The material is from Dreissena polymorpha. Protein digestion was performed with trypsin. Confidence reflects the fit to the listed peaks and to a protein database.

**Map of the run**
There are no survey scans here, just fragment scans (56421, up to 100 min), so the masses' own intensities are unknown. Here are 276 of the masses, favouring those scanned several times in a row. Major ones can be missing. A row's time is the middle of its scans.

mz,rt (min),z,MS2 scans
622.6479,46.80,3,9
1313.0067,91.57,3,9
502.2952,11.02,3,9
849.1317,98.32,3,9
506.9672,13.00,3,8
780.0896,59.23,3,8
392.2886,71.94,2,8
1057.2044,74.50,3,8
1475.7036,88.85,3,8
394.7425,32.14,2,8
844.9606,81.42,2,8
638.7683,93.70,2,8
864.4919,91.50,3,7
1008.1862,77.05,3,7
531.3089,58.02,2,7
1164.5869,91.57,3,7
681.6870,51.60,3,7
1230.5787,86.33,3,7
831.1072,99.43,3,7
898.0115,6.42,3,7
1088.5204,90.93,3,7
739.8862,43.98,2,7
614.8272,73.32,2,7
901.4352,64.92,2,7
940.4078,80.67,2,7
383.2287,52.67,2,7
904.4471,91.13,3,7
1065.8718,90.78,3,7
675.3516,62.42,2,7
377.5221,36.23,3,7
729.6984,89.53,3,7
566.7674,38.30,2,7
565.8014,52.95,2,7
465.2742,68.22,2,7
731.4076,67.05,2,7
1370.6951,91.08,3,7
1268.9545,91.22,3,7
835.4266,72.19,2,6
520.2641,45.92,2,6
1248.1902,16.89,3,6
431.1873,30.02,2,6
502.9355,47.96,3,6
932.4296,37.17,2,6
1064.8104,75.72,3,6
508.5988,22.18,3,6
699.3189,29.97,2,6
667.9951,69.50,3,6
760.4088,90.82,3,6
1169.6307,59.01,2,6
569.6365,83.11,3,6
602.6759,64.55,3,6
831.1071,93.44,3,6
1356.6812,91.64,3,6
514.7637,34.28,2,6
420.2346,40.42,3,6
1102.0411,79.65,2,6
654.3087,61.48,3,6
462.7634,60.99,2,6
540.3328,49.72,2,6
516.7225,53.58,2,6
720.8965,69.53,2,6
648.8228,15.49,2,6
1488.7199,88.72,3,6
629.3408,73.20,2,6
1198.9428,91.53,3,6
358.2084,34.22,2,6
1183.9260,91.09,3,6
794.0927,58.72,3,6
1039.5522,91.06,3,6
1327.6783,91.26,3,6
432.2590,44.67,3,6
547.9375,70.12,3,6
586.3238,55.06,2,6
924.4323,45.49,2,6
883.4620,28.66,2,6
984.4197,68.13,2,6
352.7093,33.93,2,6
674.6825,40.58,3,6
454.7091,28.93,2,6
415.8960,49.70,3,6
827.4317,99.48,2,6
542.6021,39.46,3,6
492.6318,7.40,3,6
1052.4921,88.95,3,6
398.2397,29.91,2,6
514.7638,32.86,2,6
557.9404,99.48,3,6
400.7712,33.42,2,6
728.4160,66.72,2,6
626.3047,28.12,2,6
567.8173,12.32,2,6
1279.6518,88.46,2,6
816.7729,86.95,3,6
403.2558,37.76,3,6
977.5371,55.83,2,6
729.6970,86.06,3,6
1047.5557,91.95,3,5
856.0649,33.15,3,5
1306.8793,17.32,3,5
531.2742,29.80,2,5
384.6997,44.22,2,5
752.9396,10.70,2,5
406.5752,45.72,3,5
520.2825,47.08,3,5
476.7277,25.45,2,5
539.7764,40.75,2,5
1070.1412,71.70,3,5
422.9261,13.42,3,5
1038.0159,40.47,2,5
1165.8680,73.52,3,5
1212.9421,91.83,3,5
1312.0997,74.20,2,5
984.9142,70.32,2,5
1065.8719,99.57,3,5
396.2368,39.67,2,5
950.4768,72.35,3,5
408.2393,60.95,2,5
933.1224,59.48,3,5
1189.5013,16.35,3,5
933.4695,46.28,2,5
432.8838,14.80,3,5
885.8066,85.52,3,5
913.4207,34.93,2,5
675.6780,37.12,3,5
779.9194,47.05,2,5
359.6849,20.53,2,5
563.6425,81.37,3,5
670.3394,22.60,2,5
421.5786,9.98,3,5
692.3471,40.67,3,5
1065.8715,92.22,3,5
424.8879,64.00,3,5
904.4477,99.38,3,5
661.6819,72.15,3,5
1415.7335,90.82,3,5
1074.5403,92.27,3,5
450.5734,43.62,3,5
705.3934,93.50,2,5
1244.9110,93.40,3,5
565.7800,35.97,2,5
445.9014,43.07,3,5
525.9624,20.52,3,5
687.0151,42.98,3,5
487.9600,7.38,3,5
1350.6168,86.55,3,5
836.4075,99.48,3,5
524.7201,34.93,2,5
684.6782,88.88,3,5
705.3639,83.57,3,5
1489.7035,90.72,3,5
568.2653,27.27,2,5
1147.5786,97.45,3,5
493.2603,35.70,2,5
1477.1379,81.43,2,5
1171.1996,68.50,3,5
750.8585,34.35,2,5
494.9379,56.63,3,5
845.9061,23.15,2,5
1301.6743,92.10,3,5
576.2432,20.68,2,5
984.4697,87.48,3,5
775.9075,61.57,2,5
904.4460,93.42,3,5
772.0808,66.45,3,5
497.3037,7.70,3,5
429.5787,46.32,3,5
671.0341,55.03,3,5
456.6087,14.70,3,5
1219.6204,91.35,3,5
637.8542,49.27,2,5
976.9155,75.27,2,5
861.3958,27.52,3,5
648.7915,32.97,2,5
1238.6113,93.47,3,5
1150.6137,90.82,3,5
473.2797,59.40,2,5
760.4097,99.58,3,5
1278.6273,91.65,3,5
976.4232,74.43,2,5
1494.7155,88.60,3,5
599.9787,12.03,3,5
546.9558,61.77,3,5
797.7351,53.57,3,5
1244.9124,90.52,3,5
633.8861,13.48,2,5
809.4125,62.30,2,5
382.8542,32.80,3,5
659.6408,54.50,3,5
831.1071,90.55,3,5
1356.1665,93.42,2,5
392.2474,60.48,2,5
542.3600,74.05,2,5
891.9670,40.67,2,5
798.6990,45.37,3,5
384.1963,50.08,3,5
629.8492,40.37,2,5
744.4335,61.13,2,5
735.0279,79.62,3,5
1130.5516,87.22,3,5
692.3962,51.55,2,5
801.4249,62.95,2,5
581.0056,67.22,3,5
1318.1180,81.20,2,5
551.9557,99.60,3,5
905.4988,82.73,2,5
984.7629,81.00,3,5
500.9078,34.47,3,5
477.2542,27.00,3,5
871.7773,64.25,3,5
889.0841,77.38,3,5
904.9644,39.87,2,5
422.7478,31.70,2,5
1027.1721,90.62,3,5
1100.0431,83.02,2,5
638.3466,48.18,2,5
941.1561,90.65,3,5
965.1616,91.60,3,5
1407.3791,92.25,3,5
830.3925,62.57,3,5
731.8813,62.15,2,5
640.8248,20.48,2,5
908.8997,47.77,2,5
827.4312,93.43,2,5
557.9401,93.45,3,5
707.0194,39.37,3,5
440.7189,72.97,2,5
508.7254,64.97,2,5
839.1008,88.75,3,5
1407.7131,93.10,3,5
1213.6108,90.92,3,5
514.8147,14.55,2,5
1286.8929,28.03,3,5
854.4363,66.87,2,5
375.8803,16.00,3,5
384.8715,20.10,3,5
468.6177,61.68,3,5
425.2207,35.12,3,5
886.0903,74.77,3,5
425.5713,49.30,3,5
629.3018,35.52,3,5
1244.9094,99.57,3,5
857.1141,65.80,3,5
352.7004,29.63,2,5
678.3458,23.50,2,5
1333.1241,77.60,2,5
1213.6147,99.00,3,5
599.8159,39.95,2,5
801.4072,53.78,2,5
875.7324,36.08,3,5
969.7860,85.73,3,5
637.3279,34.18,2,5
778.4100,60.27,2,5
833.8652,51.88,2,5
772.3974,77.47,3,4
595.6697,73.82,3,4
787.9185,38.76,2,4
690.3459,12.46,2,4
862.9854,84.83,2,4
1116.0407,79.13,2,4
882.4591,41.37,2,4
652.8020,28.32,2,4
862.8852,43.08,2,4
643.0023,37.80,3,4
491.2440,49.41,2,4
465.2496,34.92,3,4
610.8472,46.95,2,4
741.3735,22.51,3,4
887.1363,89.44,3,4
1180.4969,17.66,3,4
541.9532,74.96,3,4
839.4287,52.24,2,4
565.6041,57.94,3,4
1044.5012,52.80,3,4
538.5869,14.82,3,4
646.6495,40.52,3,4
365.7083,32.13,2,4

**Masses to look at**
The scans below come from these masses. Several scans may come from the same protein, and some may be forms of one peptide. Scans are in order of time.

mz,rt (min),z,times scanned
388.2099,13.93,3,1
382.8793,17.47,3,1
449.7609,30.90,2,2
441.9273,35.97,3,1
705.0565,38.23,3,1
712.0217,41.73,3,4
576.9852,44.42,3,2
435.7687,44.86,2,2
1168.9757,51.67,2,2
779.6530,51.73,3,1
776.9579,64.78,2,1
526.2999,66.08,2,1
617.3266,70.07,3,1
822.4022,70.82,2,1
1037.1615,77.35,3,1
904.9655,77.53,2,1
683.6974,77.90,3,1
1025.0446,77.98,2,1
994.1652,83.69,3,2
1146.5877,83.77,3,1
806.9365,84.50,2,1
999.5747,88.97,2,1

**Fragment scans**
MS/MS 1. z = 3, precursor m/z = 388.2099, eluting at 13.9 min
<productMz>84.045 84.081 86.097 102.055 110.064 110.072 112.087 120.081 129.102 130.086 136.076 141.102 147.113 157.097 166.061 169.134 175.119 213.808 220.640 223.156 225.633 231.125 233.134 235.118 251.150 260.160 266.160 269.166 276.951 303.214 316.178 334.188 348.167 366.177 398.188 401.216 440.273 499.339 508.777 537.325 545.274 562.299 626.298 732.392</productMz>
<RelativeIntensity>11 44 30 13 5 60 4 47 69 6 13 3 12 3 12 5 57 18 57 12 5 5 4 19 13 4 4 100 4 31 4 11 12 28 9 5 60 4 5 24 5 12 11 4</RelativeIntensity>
Explained peaks: 175.119 y1, 303.214 y2, 440.273 y3, 220.640 y3 2+, 537.325 y4, 269.166 y4 2+, 398.188 b3, 626.298 b5, 334.188 b3-CH4SO, 562.299 b5-CH4SO, 233.134 a2, 223.156 internal-LH-CO, 235.118 internal-PH, 251.150 internal-LH, 266.160 internal-HK, 366.177 internal-HID, 84.081 imm. K-NH3, 86.097 imm. L/I, 110.072 imm. H, 112.087 imm. R-NH3
Matches:
1. M[+15.9949]LHIDPHKR | almost certain, 99%

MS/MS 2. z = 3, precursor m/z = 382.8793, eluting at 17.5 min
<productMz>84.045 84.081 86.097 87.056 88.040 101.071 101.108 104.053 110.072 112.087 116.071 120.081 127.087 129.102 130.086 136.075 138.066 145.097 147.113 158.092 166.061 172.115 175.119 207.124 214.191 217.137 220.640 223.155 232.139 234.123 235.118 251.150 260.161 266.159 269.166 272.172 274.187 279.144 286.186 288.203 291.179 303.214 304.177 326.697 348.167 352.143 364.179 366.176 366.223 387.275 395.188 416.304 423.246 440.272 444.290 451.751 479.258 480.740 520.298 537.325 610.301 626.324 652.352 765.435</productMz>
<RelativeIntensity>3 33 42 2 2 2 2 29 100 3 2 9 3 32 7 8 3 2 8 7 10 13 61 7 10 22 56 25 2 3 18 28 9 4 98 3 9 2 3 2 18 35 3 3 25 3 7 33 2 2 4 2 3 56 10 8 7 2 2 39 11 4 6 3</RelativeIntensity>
Relative to scan 1, the neutral mass is about 15.99 Da lighter. Shared peaks include scan 1's y1, y2, y3, y3 2+, y4 and y4 2+. Moved by the same mass: that scan's b5 to 610.301.
Explained peaks: 175.119 y1, 303.214 y2, 440.272 y3, 220.640 y3 2+, 537.325 y4, 269.166 y4 2+, 652.352 y5, 765.435 y6, 451.751 y7 2+, 610.301 b5, 158.092 y1-NH3, 286.186 y2-NH3, 423.246 y3-NH3, 520.298 y4-NH3, 364.179 b3-H2O, 217.137 a2, 207.124 internal-PH-CO, 223.155 internal-LH-CO, 235.118 internal-PH, 251.150 internal-LH, 266.159 internal-HK, 366.176 internal-HID, 479.258 internal-LHID, 84.081 imm. K-NH3, 86.097 imm. L/I, 88.040 imm. D, 101.108 imm. K, 104.053 imm. M, 110.072 imm. H, 112.087 imm. R-NH3
Matches:
1. MLHIDPHKR | almost certain, 99%

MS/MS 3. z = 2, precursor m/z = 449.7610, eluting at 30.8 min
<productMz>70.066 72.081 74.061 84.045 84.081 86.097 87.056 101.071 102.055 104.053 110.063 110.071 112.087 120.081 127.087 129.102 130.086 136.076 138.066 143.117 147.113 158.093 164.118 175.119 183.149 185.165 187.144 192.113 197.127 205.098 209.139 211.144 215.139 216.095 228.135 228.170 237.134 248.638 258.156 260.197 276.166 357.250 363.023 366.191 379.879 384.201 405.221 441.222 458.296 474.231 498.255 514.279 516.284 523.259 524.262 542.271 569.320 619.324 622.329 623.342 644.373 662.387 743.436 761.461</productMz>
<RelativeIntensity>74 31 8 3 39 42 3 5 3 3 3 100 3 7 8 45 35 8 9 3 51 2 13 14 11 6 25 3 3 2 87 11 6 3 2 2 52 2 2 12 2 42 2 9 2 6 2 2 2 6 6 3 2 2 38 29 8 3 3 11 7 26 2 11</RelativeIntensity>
Explained peaks: 147.113 y1, 260.197 y2, 357.250 y3, 458.296 y4, 662.387 y6, 761.461 y7, 237.134 b2, 384.201 b3, 441.222 b4, 542.271 b5, 129.102 y1-H2O, 130.086 y1-NH3, 644.373 y6-H2O, 366.191 b3-H2O, 524.262 b5-H2O, 209.139 a2, 514.279 a5, 183.149 internal-PL-CO, 205.098 internal-FG, 211.144 internal-PL, 70.066 imm. P, 72.081 imm. V, 74.061 imm. T, 84.081 imm. K-NH3, 86.097 imm. L/I, 110.071 imm. H, 120.081 imm. F
Matches:
1. HVFGTPLK | almost certain, 99%

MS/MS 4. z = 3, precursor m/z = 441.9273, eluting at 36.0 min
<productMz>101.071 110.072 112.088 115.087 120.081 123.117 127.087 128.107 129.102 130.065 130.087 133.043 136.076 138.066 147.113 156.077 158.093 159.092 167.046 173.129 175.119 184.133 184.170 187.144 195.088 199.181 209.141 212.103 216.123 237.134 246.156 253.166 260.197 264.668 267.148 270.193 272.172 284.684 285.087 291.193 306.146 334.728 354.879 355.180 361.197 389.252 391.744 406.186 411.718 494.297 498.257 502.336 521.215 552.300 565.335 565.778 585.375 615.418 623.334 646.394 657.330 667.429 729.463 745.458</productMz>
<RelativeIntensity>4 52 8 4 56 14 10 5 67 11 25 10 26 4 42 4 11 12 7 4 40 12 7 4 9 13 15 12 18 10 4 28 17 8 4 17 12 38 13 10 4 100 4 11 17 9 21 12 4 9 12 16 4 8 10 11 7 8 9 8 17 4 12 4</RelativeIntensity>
Explained peaks: 175.119 y1, 389.252 y3, 502.336 y4, 615.418 y5, 729.463 y6, 361.197 b3, 498.257 b4, 355.180 b6 2+, 411.718 b7 2+, 158.093 y1-NH3, 270.193 y2-H2O, 110.072 imm. H, 112.088 imm. R-NH3, 120.081 imm. F
Matches:
1. FGRHPNIITLR | almost certain, 99%

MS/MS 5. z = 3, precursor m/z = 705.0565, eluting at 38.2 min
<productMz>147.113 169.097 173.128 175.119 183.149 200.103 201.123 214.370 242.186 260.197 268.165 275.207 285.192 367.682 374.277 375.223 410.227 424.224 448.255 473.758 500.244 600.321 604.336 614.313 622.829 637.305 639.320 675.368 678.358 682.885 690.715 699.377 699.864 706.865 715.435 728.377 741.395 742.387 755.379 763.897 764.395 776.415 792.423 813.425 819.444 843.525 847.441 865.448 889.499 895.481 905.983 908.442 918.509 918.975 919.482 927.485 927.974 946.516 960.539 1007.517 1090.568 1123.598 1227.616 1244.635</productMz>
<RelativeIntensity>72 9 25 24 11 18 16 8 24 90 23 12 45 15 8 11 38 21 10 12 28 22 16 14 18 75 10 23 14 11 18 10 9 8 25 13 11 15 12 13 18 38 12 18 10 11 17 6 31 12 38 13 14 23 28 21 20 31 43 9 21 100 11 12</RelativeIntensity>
Explained peaks: 147.113 y1, 260.197 y2, 375.223 y3, 715.435 y7, 500.244 b4, 637.305 b5, 367.682 b6 2+, 847.441 b7, 424.224 b7 2+, 946.516 b8, 473.758 b8 2+, 1090.568 b10, 1227.616 b11, 614.313 b11 2+, 699.864 b12 2+, 728.377 b13 2+, 763.897 b14 2+, 813.425 b15 2+, 927.485 b17 2+, 242.186 y2-H2O, 755.379 b14-NH3 2+, 918.975 b17-NH3 2+, 201.123 a2, 819.444 a7, 918.509 a8, 699.377 p-NH3 3+, 764.395 b14 2+ 13C, 919.482 b17-NH3 2+ 13C
Matches:
1. VERDHPLVSGHK[+43.0058]GAVLDIK | highly likely, 90%

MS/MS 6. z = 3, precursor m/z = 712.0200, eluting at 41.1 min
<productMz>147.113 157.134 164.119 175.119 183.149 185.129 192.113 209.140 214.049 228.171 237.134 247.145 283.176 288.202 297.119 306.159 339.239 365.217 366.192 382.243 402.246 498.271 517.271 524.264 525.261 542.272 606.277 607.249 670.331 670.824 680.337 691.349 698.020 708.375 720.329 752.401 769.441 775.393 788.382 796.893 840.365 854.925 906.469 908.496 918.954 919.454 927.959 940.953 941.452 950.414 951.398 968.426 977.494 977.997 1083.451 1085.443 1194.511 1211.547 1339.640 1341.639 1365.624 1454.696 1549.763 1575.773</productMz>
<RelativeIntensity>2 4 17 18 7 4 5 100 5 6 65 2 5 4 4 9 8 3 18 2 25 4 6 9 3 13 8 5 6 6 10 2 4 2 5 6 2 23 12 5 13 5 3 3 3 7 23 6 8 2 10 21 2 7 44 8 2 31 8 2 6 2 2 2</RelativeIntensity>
Explained peaks: none
Matches: no reliable match

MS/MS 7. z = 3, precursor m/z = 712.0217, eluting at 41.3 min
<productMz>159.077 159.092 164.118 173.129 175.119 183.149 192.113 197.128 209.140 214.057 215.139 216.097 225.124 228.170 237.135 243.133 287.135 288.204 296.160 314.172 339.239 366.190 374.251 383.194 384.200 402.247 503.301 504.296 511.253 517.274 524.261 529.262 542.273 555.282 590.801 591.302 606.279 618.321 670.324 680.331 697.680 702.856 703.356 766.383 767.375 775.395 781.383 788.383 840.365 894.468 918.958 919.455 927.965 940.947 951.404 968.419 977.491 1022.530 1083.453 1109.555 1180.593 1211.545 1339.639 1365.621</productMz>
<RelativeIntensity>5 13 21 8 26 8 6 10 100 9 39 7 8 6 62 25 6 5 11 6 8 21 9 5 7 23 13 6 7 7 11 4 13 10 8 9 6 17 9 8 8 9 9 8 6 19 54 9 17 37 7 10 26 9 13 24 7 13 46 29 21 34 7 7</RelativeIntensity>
Relative to scan 3, the neutral mass is about 1235.54 Da heavier. Shared peaks include scan 3's b2, b3 and b5.
Explained peaks: 175.119 y1, 288.204 y2, 402.247 y3, 517.274 y4, 680.331 y5, 840.365 y6, 968.419 y7, 1083.453 y8, 1211.545 y9, 606.279 y9 2+, 237.135 b2, 384.200 b3, 542.273 b5, 951.404 y7-NH3, 1365.621 y10-NH3, 788.383 y12-NH3 2+, 940.947 y15-NH3 2+, 366.190 b3-H2O, 524.261 b5-H2O, 209.140 a2, 159.077 internal-GT
Matches:
1. HVFGTPLK[+43.0058]KDQC[+57.0215]YDNIR | more likely than not, 65%

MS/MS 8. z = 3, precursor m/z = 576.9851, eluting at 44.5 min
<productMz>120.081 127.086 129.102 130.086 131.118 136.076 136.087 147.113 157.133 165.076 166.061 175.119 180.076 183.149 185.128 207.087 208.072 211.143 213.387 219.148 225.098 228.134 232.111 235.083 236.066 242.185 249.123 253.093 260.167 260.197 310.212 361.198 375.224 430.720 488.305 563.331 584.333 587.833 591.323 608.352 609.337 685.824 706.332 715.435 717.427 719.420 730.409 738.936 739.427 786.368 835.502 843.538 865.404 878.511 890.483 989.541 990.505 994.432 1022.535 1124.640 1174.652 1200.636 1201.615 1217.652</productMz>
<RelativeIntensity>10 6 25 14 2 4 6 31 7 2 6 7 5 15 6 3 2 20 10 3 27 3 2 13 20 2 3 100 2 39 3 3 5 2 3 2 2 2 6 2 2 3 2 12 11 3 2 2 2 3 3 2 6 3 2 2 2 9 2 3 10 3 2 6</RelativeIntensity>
Explained peaks: none
Matches: no confident match

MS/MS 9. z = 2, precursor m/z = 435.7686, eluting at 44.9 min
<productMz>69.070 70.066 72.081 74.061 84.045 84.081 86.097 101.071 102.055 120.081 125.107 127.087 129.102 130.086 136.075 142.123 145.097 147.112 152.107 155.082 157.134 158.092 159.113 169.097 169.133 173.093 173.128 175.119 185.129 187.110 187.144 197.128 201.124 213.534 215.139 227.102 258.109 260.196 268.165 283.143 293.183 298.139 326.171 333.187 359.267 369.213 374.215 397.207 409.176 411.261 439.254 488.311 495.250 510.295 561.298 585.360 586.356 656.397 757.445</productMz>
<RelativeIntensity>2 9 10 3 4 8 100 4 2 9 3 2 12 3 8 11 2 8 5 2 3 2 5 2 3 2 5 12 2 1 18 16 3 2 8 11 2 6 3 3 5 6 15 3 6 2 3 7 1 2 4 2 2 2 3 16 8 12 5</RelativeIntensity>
Explained peaks: 147.112 y1, 260.196 y2, 359.267 y3, 488.311 y4, 585.360 y5, 293.183 y5 2+, 656.397 y6, 757.445 y7, 215.139 b2, 129.102 y1-H2O, 130.086 y1-NH3, 197.128 b2-H2O, 268.165 b3-H2O, 187.144 a2, 145.097 internal-TA-CO, 155.082 internal-TA-H2O, 169.097 internal-AP, 173.093 internal-TA, 227.102 internal-PE, 298.139 internal-APE, 326.171 internal-PEV, 397.207 internal-APEV, 439.254 internal-PEVL, 70.066 imm. P, 72.081 imm. V, 74.061 imm. T, 84.045 imm. E-H2O, 84.081 imm. K-NH3, 86.097 imm. L/I, 102.055 imm. E
Matches:
1. LTAPEVLK | almost certain, 99%

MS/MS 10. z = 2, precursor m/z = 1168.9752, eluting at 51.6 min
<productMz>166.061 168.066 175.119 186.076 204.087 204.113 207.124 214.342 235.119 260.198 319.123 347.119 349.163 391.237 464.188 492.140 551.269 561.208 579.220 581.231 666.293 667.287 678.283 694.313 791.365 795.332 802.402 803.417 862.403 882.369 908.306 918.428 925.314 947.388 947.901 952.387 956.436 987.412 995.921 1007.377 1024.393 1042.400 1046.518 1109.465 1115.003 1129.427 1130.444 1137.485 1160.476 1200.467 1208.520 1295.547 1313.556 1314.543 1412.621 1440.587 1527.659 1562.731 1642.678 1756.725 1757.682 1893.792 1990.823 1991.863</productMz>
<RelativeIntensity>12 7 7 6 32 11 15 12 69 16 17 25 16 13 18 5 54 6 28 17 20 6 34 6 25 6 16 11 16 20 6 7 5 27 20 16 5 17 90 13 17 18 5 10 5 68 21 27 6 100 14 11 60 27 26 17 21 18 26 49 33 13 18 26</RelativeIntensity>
Explained peaks: 260.198 y2, 391.237 y3, 551.269 y4, 666.293 y5, 795.332 y6, 882.369 y7, 1042.400 y8, 1129.427 y9, 1200.467 y10, 1313.556 y11, 1412.621 y12, 1527.659 y13, 1642.678 y14, 1756.725 y15, 1893.792 y16, 947.388 y16 2+, 1990.823 y17, 995.921 y17 2+, 347.119 b2, 581.231 b4, 925.314 b7, 1024.393 b8, 1137.485 b9, 1208.520 b10, 1295.547 b11, 987.412 y17-NH3 2+, 908.306 b7-NH3, 1007.377 b8-NH3, 319.123 a2, 1160.476 p-NH3 2+, 207.124 internal-PH-CO, 235.119 internal-PH, 349.163 internal-PHN, 464.188 internal-PHND, 492.140 internal-C[+57.0215]SED, 678.283 internal-PHNDDV
Matches:
1. WC[+57.0215]PHNDDVIASC[+57.0215]SEDC[+57.0215]MIK | almost certain, 99%

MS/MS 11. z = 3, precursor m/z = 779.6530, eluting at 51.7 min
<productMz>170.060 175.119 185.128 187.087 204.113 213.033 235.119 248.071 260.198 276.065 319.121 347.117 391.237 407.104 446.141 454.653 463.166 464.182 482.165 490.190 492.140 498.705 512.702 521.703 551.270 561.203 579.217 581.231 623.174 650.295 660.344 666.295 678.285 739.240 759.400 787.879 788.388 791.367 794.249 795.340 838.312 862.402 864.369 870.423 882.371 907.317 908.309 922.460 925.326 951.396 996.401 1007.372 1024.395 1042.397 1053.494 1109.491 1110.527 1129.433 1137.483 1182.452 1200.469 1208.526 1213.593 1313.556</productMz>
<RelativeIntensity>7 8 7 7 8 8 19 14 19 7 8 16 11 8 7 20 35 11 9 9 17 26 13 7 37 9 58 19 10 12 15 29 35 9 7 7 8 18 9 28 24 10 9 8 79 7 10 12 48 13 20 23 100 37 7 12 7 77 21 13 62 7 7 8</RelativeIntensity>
The same neutral mass as scan 10, in a different charge state and at about the same time. The peaks in common include that scan's y4, y5, y6, y7, y8, y9, y10 and y11.
Explained peaks: 260.198 y2, 391.237 y3, 551.270 y4, 666.295 y5, 795.340 y6, 882.371 y7, 1042.397 y8, 521.703 y8 2+, 1129.433 y9, 1200.469 y10, 1313.556 y11, 347.117 b2, 581.231 b4, 925.326 b7, 463.166 b7 2+, 1024.395 b8, 512.702 b8 2+, 1137.483 b9, 1208.526 b10, 864.369 y7-H2O, 1182.452 y10-H2O, 907.317 b7-H2O, 908.309 b7-NH3, 454.653 b7-NH3 2+, 1007.372 b8-NH3, 319.121 a2, 996.401 a8, 1109.491 a9, 185.128 internal-IA, 235.119 internal-PH, 248.071 internal-SC[+57.0215], 276.065 internal-DC[+57.0215], 407.104 internal-DC[+57.0215]M, 482.165 internal-HNDD, 492.140 internal-C[+57.0215]SED, 579.217 internal-PHNDD, 678.285 internal-PHNDDV
Matches:
1. WC[+57.0215]PHNDDVIASC[+57.0215]SEDC[+57.0215]MIK | almost certain, 99%

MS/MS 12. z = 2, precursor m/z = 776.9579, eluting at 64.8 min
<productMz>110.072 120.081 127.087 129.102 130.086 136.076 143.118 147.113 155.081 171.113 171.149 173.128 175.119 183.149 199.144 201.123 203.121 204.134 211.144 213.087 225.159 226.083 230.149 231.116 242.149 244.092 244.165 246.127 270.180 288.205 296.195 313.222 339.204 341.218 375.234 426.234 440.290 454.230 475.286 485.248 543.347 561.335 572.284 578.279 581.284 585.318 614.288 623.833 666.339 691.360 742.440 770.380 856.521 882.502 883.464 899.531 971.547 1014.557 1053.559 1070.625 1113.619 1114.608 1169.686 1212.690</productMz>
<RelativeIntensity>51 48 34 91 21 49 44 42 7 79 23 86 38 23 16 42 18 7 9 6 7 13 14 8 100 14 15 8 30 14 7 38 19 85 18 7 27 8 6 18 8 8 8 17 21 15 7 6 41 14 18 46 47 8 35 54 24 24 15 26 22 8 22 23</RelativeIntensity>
Explained peaks: 147.113 y1, 204.134 y2, 375.234 y3, 561.335 y5, 899.531 y8, 1014.557 y9, 1113.619 y10, 1212.690 y11, 171.113 b2, 242.149 b3, 341.218 b4, 440.290 b5, 129.102 y1-H2O, 130.086 y1-NH3, 882.502 y8-NH3, 143.118 a2, 313.222 a4, 270.180 internal-VAV, 339.204 internal-PIQ, 426.234 internal-PIQS, 454.230 internal-DPIQ
Matches:
1. AVAVVVDPIQSVK[+43.0058]GK | highly likely, 90%

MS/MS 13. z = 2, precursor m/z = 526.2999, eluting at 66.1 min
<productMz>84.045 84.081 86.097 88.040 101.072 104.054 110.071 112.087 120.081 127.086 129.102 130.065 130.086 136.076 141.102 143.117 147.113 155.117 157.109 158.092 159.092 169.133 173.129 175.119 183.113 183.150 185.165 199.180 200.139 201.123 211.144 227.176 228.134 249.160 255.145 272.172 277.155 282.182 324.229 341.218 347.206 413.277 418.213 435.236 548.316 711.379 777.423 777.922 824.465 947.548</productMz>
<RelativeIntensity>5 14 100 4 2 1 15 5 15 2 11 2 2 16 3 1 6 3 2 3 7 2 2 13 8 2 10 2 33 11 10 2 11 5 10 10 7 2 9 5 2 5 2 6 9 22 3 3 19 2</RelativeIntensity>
Explained peaks: 175.119 y1, 272.172 y2, 435.236 y3, 548.316 y4, 711.379 y5, 824.465 y6, 228.134 b2, 341.218 b3, 157.109 y1-H2O, 158.092 y1-NH3, 255.145 y2-NH3, 418.213 y3-NH3, 200.139 a2, 199.180 internal-LL-CO, 227.176 internal-LL, 249.160 internal-LY-CO, 277.155 internal-LY, 86.097 imm. L/I, 112.087 imm. R-NH3, 136.076 imm. Y
Matches:
1. NLLYLYPR | almost certain, 99%

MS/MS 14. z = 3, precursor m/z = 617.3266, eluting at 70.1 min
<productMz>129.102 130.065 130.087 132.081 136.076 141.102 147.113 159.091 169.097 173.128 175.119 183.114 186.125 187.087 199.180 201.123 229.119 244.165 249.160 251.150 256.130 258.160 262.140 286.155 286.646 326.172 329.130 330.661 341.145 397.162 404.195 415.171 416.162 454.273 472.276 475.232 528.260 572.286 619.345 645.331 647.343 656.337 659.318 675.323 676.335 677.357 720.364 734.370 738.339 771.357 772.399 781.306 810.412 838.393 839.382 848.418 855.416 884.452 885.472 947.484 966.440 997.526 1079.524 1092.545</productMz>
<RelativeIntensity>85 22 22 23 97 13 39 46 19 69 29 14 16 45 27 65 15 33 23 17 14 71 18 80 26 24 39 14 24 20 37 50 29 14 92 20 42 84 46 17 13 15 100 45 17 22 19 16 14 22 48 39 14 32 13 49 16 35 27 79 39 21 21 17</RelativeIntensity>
Explained peaks: 147.113 y1, 454.273 y4, 656.337 y6, 771.357 y7, 884.452 y8, 997.526 y9, 677.357 y12 2+, 229.119 b2, 129.102 y1-H2O, 130.087 y1-NH3, 201.123 a2
Matches:
1. DLK[+43.0058]PENILLDSDGHIK | about even, 40%

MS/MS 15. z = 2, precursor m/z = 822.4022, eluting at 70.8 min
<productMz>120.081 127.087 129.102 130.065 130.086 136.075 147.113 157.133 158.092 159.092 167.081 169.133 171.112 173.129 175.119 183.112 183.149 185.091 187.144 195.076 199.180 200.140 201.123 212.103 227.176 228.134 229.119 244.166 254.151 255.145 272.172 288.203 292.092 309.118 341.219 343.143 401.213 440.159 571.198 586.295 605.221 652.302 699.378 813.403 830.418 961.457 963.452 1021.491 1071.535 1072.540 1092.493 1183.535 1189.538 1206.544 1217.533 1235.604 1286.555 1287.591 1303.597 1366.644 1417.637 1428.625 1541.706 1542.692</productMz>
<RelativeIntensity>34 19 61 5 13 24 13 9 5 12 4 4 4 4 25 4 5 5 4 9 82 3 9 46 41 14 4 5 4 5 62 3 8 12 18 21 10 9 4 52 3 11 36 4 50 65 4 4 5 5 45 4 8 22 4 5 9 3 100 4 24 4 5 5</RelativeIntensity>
Explained peaks: 175.119 y1, 272.172 y2, 401.213 y3, 586.295 y5, 699.378 y6, 830.418 y7, 961.457 y8, 1092.493 y9, 1206.544 y10, 1303.597 y11, 652.302 y11 2+, 1417.637 y12, 227.176 b2, 341.219 b3, 158.092 y1-NH3, 255.145 y2-NH3, 199.180 a2, 813.403 p-H2O 2+, 171.112 internal-LG, 200.140 internal-IN-CO, 212.103 internal-NP, 228.134 internal-IN, 343.143 internal-PNM, 605.221 internal-PNMMM
Matches:
1. LINPNMMMLGQEPR | highly likely, 90%

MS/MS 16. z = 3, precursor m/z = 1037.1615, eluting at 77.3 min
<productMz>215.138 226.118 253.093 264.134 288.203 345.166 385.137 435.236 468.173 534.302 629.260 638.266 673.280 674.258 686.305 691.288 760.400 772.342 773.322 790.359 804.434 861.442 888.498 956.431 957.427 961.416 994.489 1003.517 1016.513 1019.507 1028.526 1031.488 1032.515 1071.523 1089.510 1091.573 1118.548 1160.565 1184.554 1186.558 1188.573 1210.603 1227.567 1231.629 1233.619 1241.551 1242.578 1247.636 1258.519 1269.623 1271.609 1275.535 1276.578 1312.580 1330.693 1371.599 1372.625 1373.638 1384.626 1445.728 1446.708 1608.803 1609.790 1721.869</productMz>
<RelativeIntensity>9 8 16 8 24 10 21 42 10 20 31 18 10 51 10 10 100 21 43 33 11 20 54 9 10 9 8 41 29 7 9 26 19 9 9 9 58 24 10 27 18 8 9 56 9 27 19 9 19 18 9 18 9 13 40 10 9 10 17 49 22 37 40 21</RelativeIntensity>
Explained peaks: 435.236 y3, 534.302 y4, 760.400 y6, 888.498 y7, 1003.517 y8, 1118.548 y9, 1231.629 y10, 1330.693 y11, 1445.728 y12, 1608.803 y13, 1721.869 y14, 861.442 y14 2+, 1160.565 y20 2+, 691.288 b5, 790.359 b6, 1275.535 b11, 638.266 b11 2+, 673.280 b5-H2O, 674.258 b5-NH3, 772.342 b6-H2O, 773.322 b6-NH3, 1258.519 b11-NH3, 629.260 b11-H2O 2+, 1371.599 b12-NH3, 686.305 b12-NH3 2+, 264.134 a2, 1031.488 p-NH3 3+, 215.138 internal-TI, 253.093 internal-HD, 385.137 internal-PDGD
Matches:
1. QYFHDVPDGDTILYDVIDDKPEVPYR | almost certain, 99%

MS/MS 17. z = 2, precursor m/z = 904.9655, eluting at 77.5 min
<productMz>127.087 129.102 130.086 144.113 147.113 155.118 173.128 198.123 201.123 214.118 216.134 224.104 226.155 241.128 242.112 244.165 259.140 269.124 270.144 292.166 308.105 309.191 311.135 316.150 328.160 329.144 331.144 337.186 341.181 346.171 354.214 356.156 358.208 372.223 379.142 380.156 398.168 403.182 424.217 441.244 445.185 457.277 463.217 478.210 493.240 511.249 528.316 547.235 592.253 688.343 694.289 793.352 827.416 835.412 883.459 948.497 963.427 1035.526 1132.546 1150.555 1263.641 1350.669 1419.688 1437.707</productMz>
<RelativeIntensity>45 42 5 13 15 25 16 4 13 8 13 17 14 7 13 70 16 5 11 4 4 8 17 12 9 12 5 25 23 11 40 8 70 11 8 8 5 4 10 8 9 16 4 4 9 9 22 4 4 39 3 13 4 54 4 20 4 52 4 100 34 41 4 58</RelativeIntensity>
Explained peaks: 147.113 y1, 244.165 y2, 358.208 y3, 457.277 y4, 528.316 y5, 688.343 y6, 835.412 y7, 948.497 y8, 1035.526 y9, 1150.555 y10, 1263.641 y11, 1350.669 y12, 1437.707 y13, 201.123 b2, 372.223 b3, 129.102 y1-H2O, 130.086 y1-NH3, 226.155 y2-H2O, 341.181 y3-NH3, 1132.546 y10-H2O, 1419.688 y13-H2O, 354.214 b3-H2O, 441.244 b4-H2O, 173.128 a2, 214.118 internal-VN, 241.128 internal-SK[+43.0058]-H2O, 259.140 internal-SK[+43.0058], 308.105 internal-FC[+57.0215], 316.150 internal-SID, 328.160 internal-SK[+43.0058]S-H2O, 331.144 internal-C[+57.0215]AV, 346.171 internal-SK[+43.0058]S, 379.142 internal-FC[+57.0215]A, 403.182 internal-SSID, 445.185 internal-C[+57.0215]AVN, 463.217 internal-DSLF, 478.210 internal-FC[+57.0215]AV
Matches:
1. ISK[+43.0058]SSIDSLFC[+57.0215]AVNPK | highly likely, 90%

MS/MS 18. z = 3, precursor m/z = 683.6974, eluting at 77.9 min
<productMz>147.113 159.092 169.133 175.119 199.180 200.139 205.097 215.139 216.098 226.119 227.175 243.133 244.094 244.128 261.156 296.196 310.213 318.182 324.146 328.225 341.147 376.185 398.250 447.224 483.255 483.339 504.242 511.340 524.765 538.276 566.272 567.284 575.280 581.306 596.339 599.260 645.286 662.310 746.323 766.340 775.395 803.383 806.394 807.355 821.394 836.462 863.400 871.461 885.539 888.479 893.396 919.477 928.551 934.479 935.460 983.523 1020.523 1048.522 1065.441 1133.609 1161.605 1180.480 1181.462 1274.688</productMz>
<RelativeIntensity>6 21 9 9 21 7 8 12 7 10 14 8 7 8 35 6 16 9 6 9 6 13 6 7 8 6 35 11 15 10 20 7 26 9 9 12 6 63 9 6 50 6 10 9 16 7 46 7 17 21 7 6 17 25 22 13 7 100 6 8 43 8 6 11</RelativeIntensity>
Explained peaks: 147.113 y1, 261.156 y2, 376.185 y3, 447.224 y4, 504.242 y5, 575.280 y6, 662.310 y7, 775.395 y8, 888.479 y9, 243.133 b2, 566.272 b4, 821.394 b7, 934.479 b8, 1048.522 b9, 524.765 b9 2+, 1161.605 b10, 581.306 b10 2+, 1274.688 b11, 244.128 y2-NH3, 645.286 y7-NH3, 803.383 b7-H2O, 215.139 a2, 538.276 a4, 1020.523 a9, 1133.609 a10, 199.180 internal-IL-CO, 216.098 internal-SAG, 227.175 internal-IL, 244.094 internal-GAD, 324.146 internal-WH, 483.255 internal-PSALN, 596.339 internal-PSALNI, 159.092 imm. W
Matches:
1. IEWHPSALNILLSAGADNK | almost certain, 99%

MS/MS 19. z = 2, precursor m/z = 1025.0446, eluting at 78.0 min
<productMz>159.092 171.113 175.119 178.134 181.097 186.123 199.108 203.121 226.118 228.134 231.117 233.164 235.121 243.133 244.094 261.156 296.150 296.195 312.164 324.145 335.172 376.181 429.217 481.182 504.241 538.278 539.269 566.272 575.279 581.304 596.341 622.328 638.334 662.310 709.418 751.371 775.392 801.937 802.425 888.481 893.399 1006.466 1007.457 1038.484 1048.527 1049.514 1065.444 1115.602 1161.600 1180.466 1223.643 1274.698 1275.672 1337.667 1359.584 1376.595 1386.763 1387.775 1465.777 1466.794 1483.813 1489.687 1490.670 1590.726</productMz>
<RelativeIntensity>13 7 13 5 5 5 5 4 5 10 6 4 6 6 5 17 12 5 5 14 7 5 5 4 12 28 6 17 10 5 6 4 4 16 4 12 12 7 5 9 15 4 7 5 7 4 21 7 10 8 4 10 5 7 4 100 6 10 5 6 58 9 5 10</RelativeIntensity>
The same neutral mass as scan 18, at another charge and at about the same time. Shared peaks include scan 18's b11, y2, y3, y5, y6, y7, y8 and y9.
Explained peaks: 261.156 y2, 376.181 y3, 504.241 y5, 575.279 y6, 662.310 y7, 775.392 y8, 888.481 y9, 1115.602 y11, 1386.763 y14, 1483.813 y15, 243.133 b2, 429.217 b3, 566.272 b4, 1048.527 b9, 1161.600 b10, 581.304 b10 2+, 1274.698 b11, 1387.775 b12, 801.937 b15 2+, 1465.777 y15-H2O, 1466.794 y15-NH3, 802.425 y16-NH3 2+, 538.278 a4, 244.094 internal-GAD, 596.341 internal-PSALNI, 159.092 imm. W
Matches:
1. IEWHPSALNILLSAGADNK | almost certain, 99%

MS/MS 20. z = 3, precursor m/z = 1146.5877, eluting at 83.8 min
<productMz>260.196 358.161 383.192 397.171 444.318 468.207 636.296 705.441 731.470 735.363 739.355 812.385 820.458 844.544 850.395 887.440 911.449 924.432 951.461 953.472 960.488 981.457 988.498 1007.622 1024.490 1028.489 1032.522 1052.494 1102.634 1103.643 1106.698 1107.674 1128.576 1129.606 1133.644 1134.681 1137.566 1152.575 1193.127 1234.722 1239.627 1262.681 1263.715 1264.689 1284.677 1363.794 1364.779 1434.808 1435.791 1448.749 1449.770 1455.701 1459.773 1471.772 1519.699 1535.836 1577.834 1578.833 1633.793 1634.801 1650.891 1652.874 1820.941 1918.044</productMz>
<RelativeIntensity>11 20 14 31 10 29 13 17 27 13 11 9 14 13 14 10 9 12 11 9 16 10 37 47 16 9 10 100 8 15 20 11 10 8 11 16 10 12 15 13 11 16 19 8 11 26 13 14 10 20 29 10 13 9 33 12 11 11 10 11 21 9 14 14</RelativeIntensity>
Explained peaks: 260.196 y2, 444.318 y4, 731.470 y7, 844.544 y8, 1007.622 y9, 1106.698 y10, 1234.722 y11, 1363.794 y12, 1434.808 y13, 1650.891 y15, 1918.044 y18, 1193.127 y23 2+, 1633.793 y33 2+, 739.355 b8, 924.432 b10, 981.457 b11, 1052.494 b12, 1519.699 b17, 951.461 b21 2+, 988.498 b12-CH4SO, 1455.701 b17-CH4SO, 1028.489 b23-H2O 2+, 383.192 internal-PAVD, 397.171 internal-PPSD, 468.207 internal-PPSDA
Matches:
1. LGGGM[+15.9949]HGLGQGAPPSDAPAVDTAEQVYISSLALLK at M+1 | highly likely, 95%

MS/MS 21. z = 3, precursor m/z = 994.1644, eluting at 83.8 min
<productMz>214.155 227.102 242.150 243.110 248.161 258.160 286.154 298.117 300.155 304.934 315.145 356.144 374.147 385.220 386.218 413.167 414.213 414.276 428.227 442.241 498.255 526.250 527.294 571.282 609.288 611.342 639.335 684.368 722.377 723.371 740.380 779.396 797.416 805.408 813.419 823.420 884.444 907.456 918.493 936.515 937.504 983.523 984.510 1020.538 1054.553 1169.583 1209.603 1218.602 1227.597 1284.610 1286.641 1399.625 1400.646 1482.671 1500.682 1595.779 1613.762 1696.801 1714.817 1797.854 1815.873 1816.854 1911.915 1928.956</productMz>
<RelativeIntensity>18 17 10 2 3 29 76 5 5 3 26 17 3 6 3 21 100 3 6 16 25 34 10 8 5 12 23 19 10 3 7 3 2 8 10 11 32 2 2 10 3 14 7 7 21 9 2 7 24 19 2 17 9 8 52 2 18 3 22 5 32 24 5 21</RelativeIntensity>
Explained peaks: 248.161 y2, 385.220 y3, 442.241 y4, 571.282 y5, 684.368 y6, 813.419 y7, 884.444 y8, 983.523 y9, 1054.553 y10, 1169.583 y11, 1284.610 y12, 1399.625 y13, 1500.682 y14, 1613.762 y15, 1714.817 y16, 1815.873 y17, 1928.956 y18, 1227.597 y23 2+, 286.154 b2, 414.213 b3, 527.294 b4, 1482.671 y14-H2O, 1595.779 y15-H2O, 1696.801 y16-H2O, 1797.854 y17-H2O, 1911.915 y18-NH3, 1218.602 y23-H2O 2+, 258.160 a2, 386.218 a3, 214.155 internal-QI-CO, 227.102 internal-PE, 242.150 internal-QI, 300.155 internal-EGI, 315.145 internal-WQ, 356.144 internal-PEE, 413.167 internal-PEEG, 428.227 internal-WQI, 526.250 internal-PEEGI, 639.335 internal-PEEGIL
Matches:
1. VWQIPEEGILTTITDDDAVAELEGHTK | almost certain, 99%

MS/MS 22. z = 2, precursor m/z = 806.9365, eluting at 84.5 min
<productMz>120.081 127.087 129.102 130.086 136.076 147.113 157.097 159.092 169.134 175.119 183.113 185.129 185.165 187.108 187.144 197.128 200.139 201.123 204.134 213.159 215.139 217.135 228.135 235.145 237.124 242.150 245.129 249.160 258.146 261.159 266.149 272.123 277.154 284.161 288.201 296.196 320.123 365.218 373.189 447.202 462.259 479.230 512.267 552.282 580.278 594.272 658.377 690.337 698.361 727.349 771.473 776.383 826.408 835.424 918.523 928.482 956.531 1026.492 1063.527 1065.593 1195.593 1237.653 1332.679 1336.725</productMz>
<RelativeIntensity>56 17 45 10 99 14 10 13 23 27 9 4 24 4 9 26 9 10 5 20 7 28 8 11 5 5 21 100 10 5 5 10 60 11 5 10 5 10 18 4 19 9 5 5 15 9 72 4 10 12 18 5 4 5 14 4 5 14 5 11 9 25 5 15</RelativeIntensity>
Explained peaks: 147.113 y1, 462.259 y4, 658.377 y6, 771.473 y7, 918.523 y8, 1065.593 y9, 1237.653 y11, 1336.725 y12, 277.154 b2, 129.102 y1-H2O, 130.086 y1-NH3, 258.146 y2-H2O, 249.160 a2, 157.097 internal-VG, 169.134 internal-PV-CO, 187.108 internal-VS, 197.128 internal-PV, 261.159 internal-FL, 266.149 internal-PVS-H2O, 272.123 internal-VGD, 284.161 internal-PVS, 320.123 internal-GDF, 120.081 imm. F, 136.076 imm. Y
Matches:
1. LYVGDFFLPVSVEK | almost certain, 99%

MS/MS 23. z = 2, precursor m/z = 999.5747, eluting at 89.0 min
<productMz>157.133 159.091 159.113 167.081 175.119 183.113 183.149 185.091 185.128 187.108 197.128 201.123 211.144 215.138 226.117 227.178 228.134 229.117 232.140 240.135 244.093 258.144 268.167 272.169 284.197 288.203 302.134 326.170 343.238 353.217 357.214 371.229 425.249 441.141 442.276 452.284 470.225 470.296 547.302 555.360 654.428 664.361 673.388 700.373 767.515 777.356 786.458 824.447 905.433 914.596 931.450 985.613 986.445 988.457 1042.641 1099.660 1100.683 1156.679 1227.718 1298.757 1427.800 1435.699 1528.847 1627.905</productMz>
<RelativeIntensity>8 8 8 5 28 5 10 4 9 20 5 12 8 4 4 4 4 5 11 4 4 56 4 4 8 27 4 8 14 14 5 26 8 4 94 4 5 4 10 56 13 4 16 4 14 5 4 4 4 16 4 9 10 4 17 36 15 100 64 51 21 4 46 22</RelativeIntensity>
Explained peaks: 175.119 y1, 232.140 y2, 442.276 y4, 555.360 y5, 654.428 y6, 767.515 y7, 985.613 y9, 1042.641 y10, 1099.660 y11, 1156.679 y12, 1227.718 y13, 1298.757 y14, 1427.800 y15, 1528.847 y16, 1627.905 y17, 187.108 b2, 258.144 b3, 371.229 b4, 470.296 b5, 425.249 y4-NH3, 240.135 b3-H2O, 353.217 b4-H2O, 452.284 b5-H2O, 824.447 b9-H2O, 159.113 a2, 157.133 internal-AI-CO, 183.113 internal-VT-H2O, 183.149 internal-LP-CO, 185.128 internal-AI, 201.123 internal-VT, 211.144 internal-LP, 268.167 internal-PLG, 284.197 internal-VAI, 302.134 internal-TEA
Matches:
1. SVAIVTEAAGGGAFLVLPLGR | almost certain, 99%

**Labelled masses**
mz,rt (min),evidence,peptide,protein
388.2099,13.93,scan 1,M[+15.9949]LHIDPHKR,Ribosomal protein S6 kinase (A0A9D4I1X2)
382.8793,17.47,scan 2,MLHIDPHKR,Ribosomal protein S6 kinase (A0A9D4I1X2)
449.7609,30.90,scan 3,HVFGTPLK,Coronin (A0A9D4EDQ1)
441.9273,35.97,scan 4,FGRHPNIITLR,Ribosomal protein S6 kinase (A0A9D4I1X2)
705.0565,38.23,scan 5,VERDHPLVSGHK[+43.0058]GAVLDIK,Coronin (A0A9D4EDQ1)
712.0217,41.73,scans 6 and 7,HVFGTPLK[+43.0058]KDQC[+57.0215]YDNIR (uncertain),"Coronin (A0A9D4EDQ1), if the peptide is right"
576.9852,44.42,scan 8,unassigned,-
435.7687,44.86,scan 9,LTAPEVLK,Ribosomal protein S6 kinase (A0A9D4I1X2)
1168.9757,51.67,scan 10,WC[+57.0215]PHNDDVIASC[+57.0215]SEDC[+57.0215]MIK,Coronin (A0A9D4EDQ1)
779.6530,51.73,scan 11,WC[+57.0215]PHNDDVIASC[+57.0215]SEDC[+57.0215]MIK,Coronin (A0A9D4EDQ1)
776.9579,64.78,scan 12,AVAVVVDPIQSVK[+43.0058]GK,MPN domain-containing protein (A0A9D4BXN7)
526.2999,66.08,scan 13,NLLYLYPR,C2 DOCK-type domain-containing protein (A0A9D4QZI0)
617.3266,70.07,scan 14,DLK[+43.0058]PENILLDSDGHIK (only a guess),"Ribosomal protein S6 kinase (A0A9D4I1X2), if the peptide is right"
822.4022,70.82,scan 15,LINPNMMMLGQEPR,MPN domain-containing protein (A0A9D4BXN7)
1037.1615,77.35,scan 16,QYFHDVPDGDTILYDVIDDKPEVPYR,Sulfotransferase domain-containing protein (A0A9D4M3L8)
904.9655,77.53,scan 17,ISK[+43.0058]SSIDSLFC[+57.0215]AVNPK,Coronin (A0A9D4EDQ1)
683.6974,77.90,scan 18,IEWHPSALNILLSAGADNK,Coronin (A0A9D4EDQ1)
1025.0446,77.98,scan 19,IEWHPSALNILLSAGADNK,Coronin (A0A9D4EDQ1)
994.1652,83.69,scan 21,VWQIPEEGILTTITDDDAVAELEGHTK,Coronin (A0A9D4EDQ1)
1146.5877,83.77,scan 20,LGGGM[+15.9949]HGLGQGAPPSDAPAVDTAEQVYISSLALLK at M+1,MPN domain-containing protein (A0A9D4BXN7)
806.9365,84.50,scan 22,LYVGDFFLPVSVEK,C2 DOCK-type domain-containing protein (A0A9D4QZI0)
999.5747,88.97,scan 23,SVAIVTEAAGGGAFLVLPLGR,Coronin (A0A9D4EDQ1)

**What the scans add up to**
- Scans 1, 2, 4 and 9: 3 peptides of Ribosomal protein S6 kinase (DPMN_046043, A0A9D4I1X2). These scans cover residues 464-474 and 653-669 of its 735 residues. Scan 14 may belong here too.
- Scans 3, 5, 10, 11, 17, 18, 19, 21 and 23: 7 peptides of Coronin (DPMN_178952, A0A9D4EDQ1). These scans cover residues 12-19, 29-65, 69-133 and 138-156 of its 561 residues. Scan 7 may belong here too.
- Scans 12, 15 and 20: 3 peptides of MPN domain-containing protein (DPMN_072642, A0A9D4BXN7). These scans cover residues 7-41, 207-221 and 229-242 of its 275 residues.
- Scans 13 and 22: 2 peptides of C2 DOCK-type domain-containing protein (DPMN_091728, A0A9D4QZI0). These scans cover residues 576-583 and 695-708 of its 1270 residues.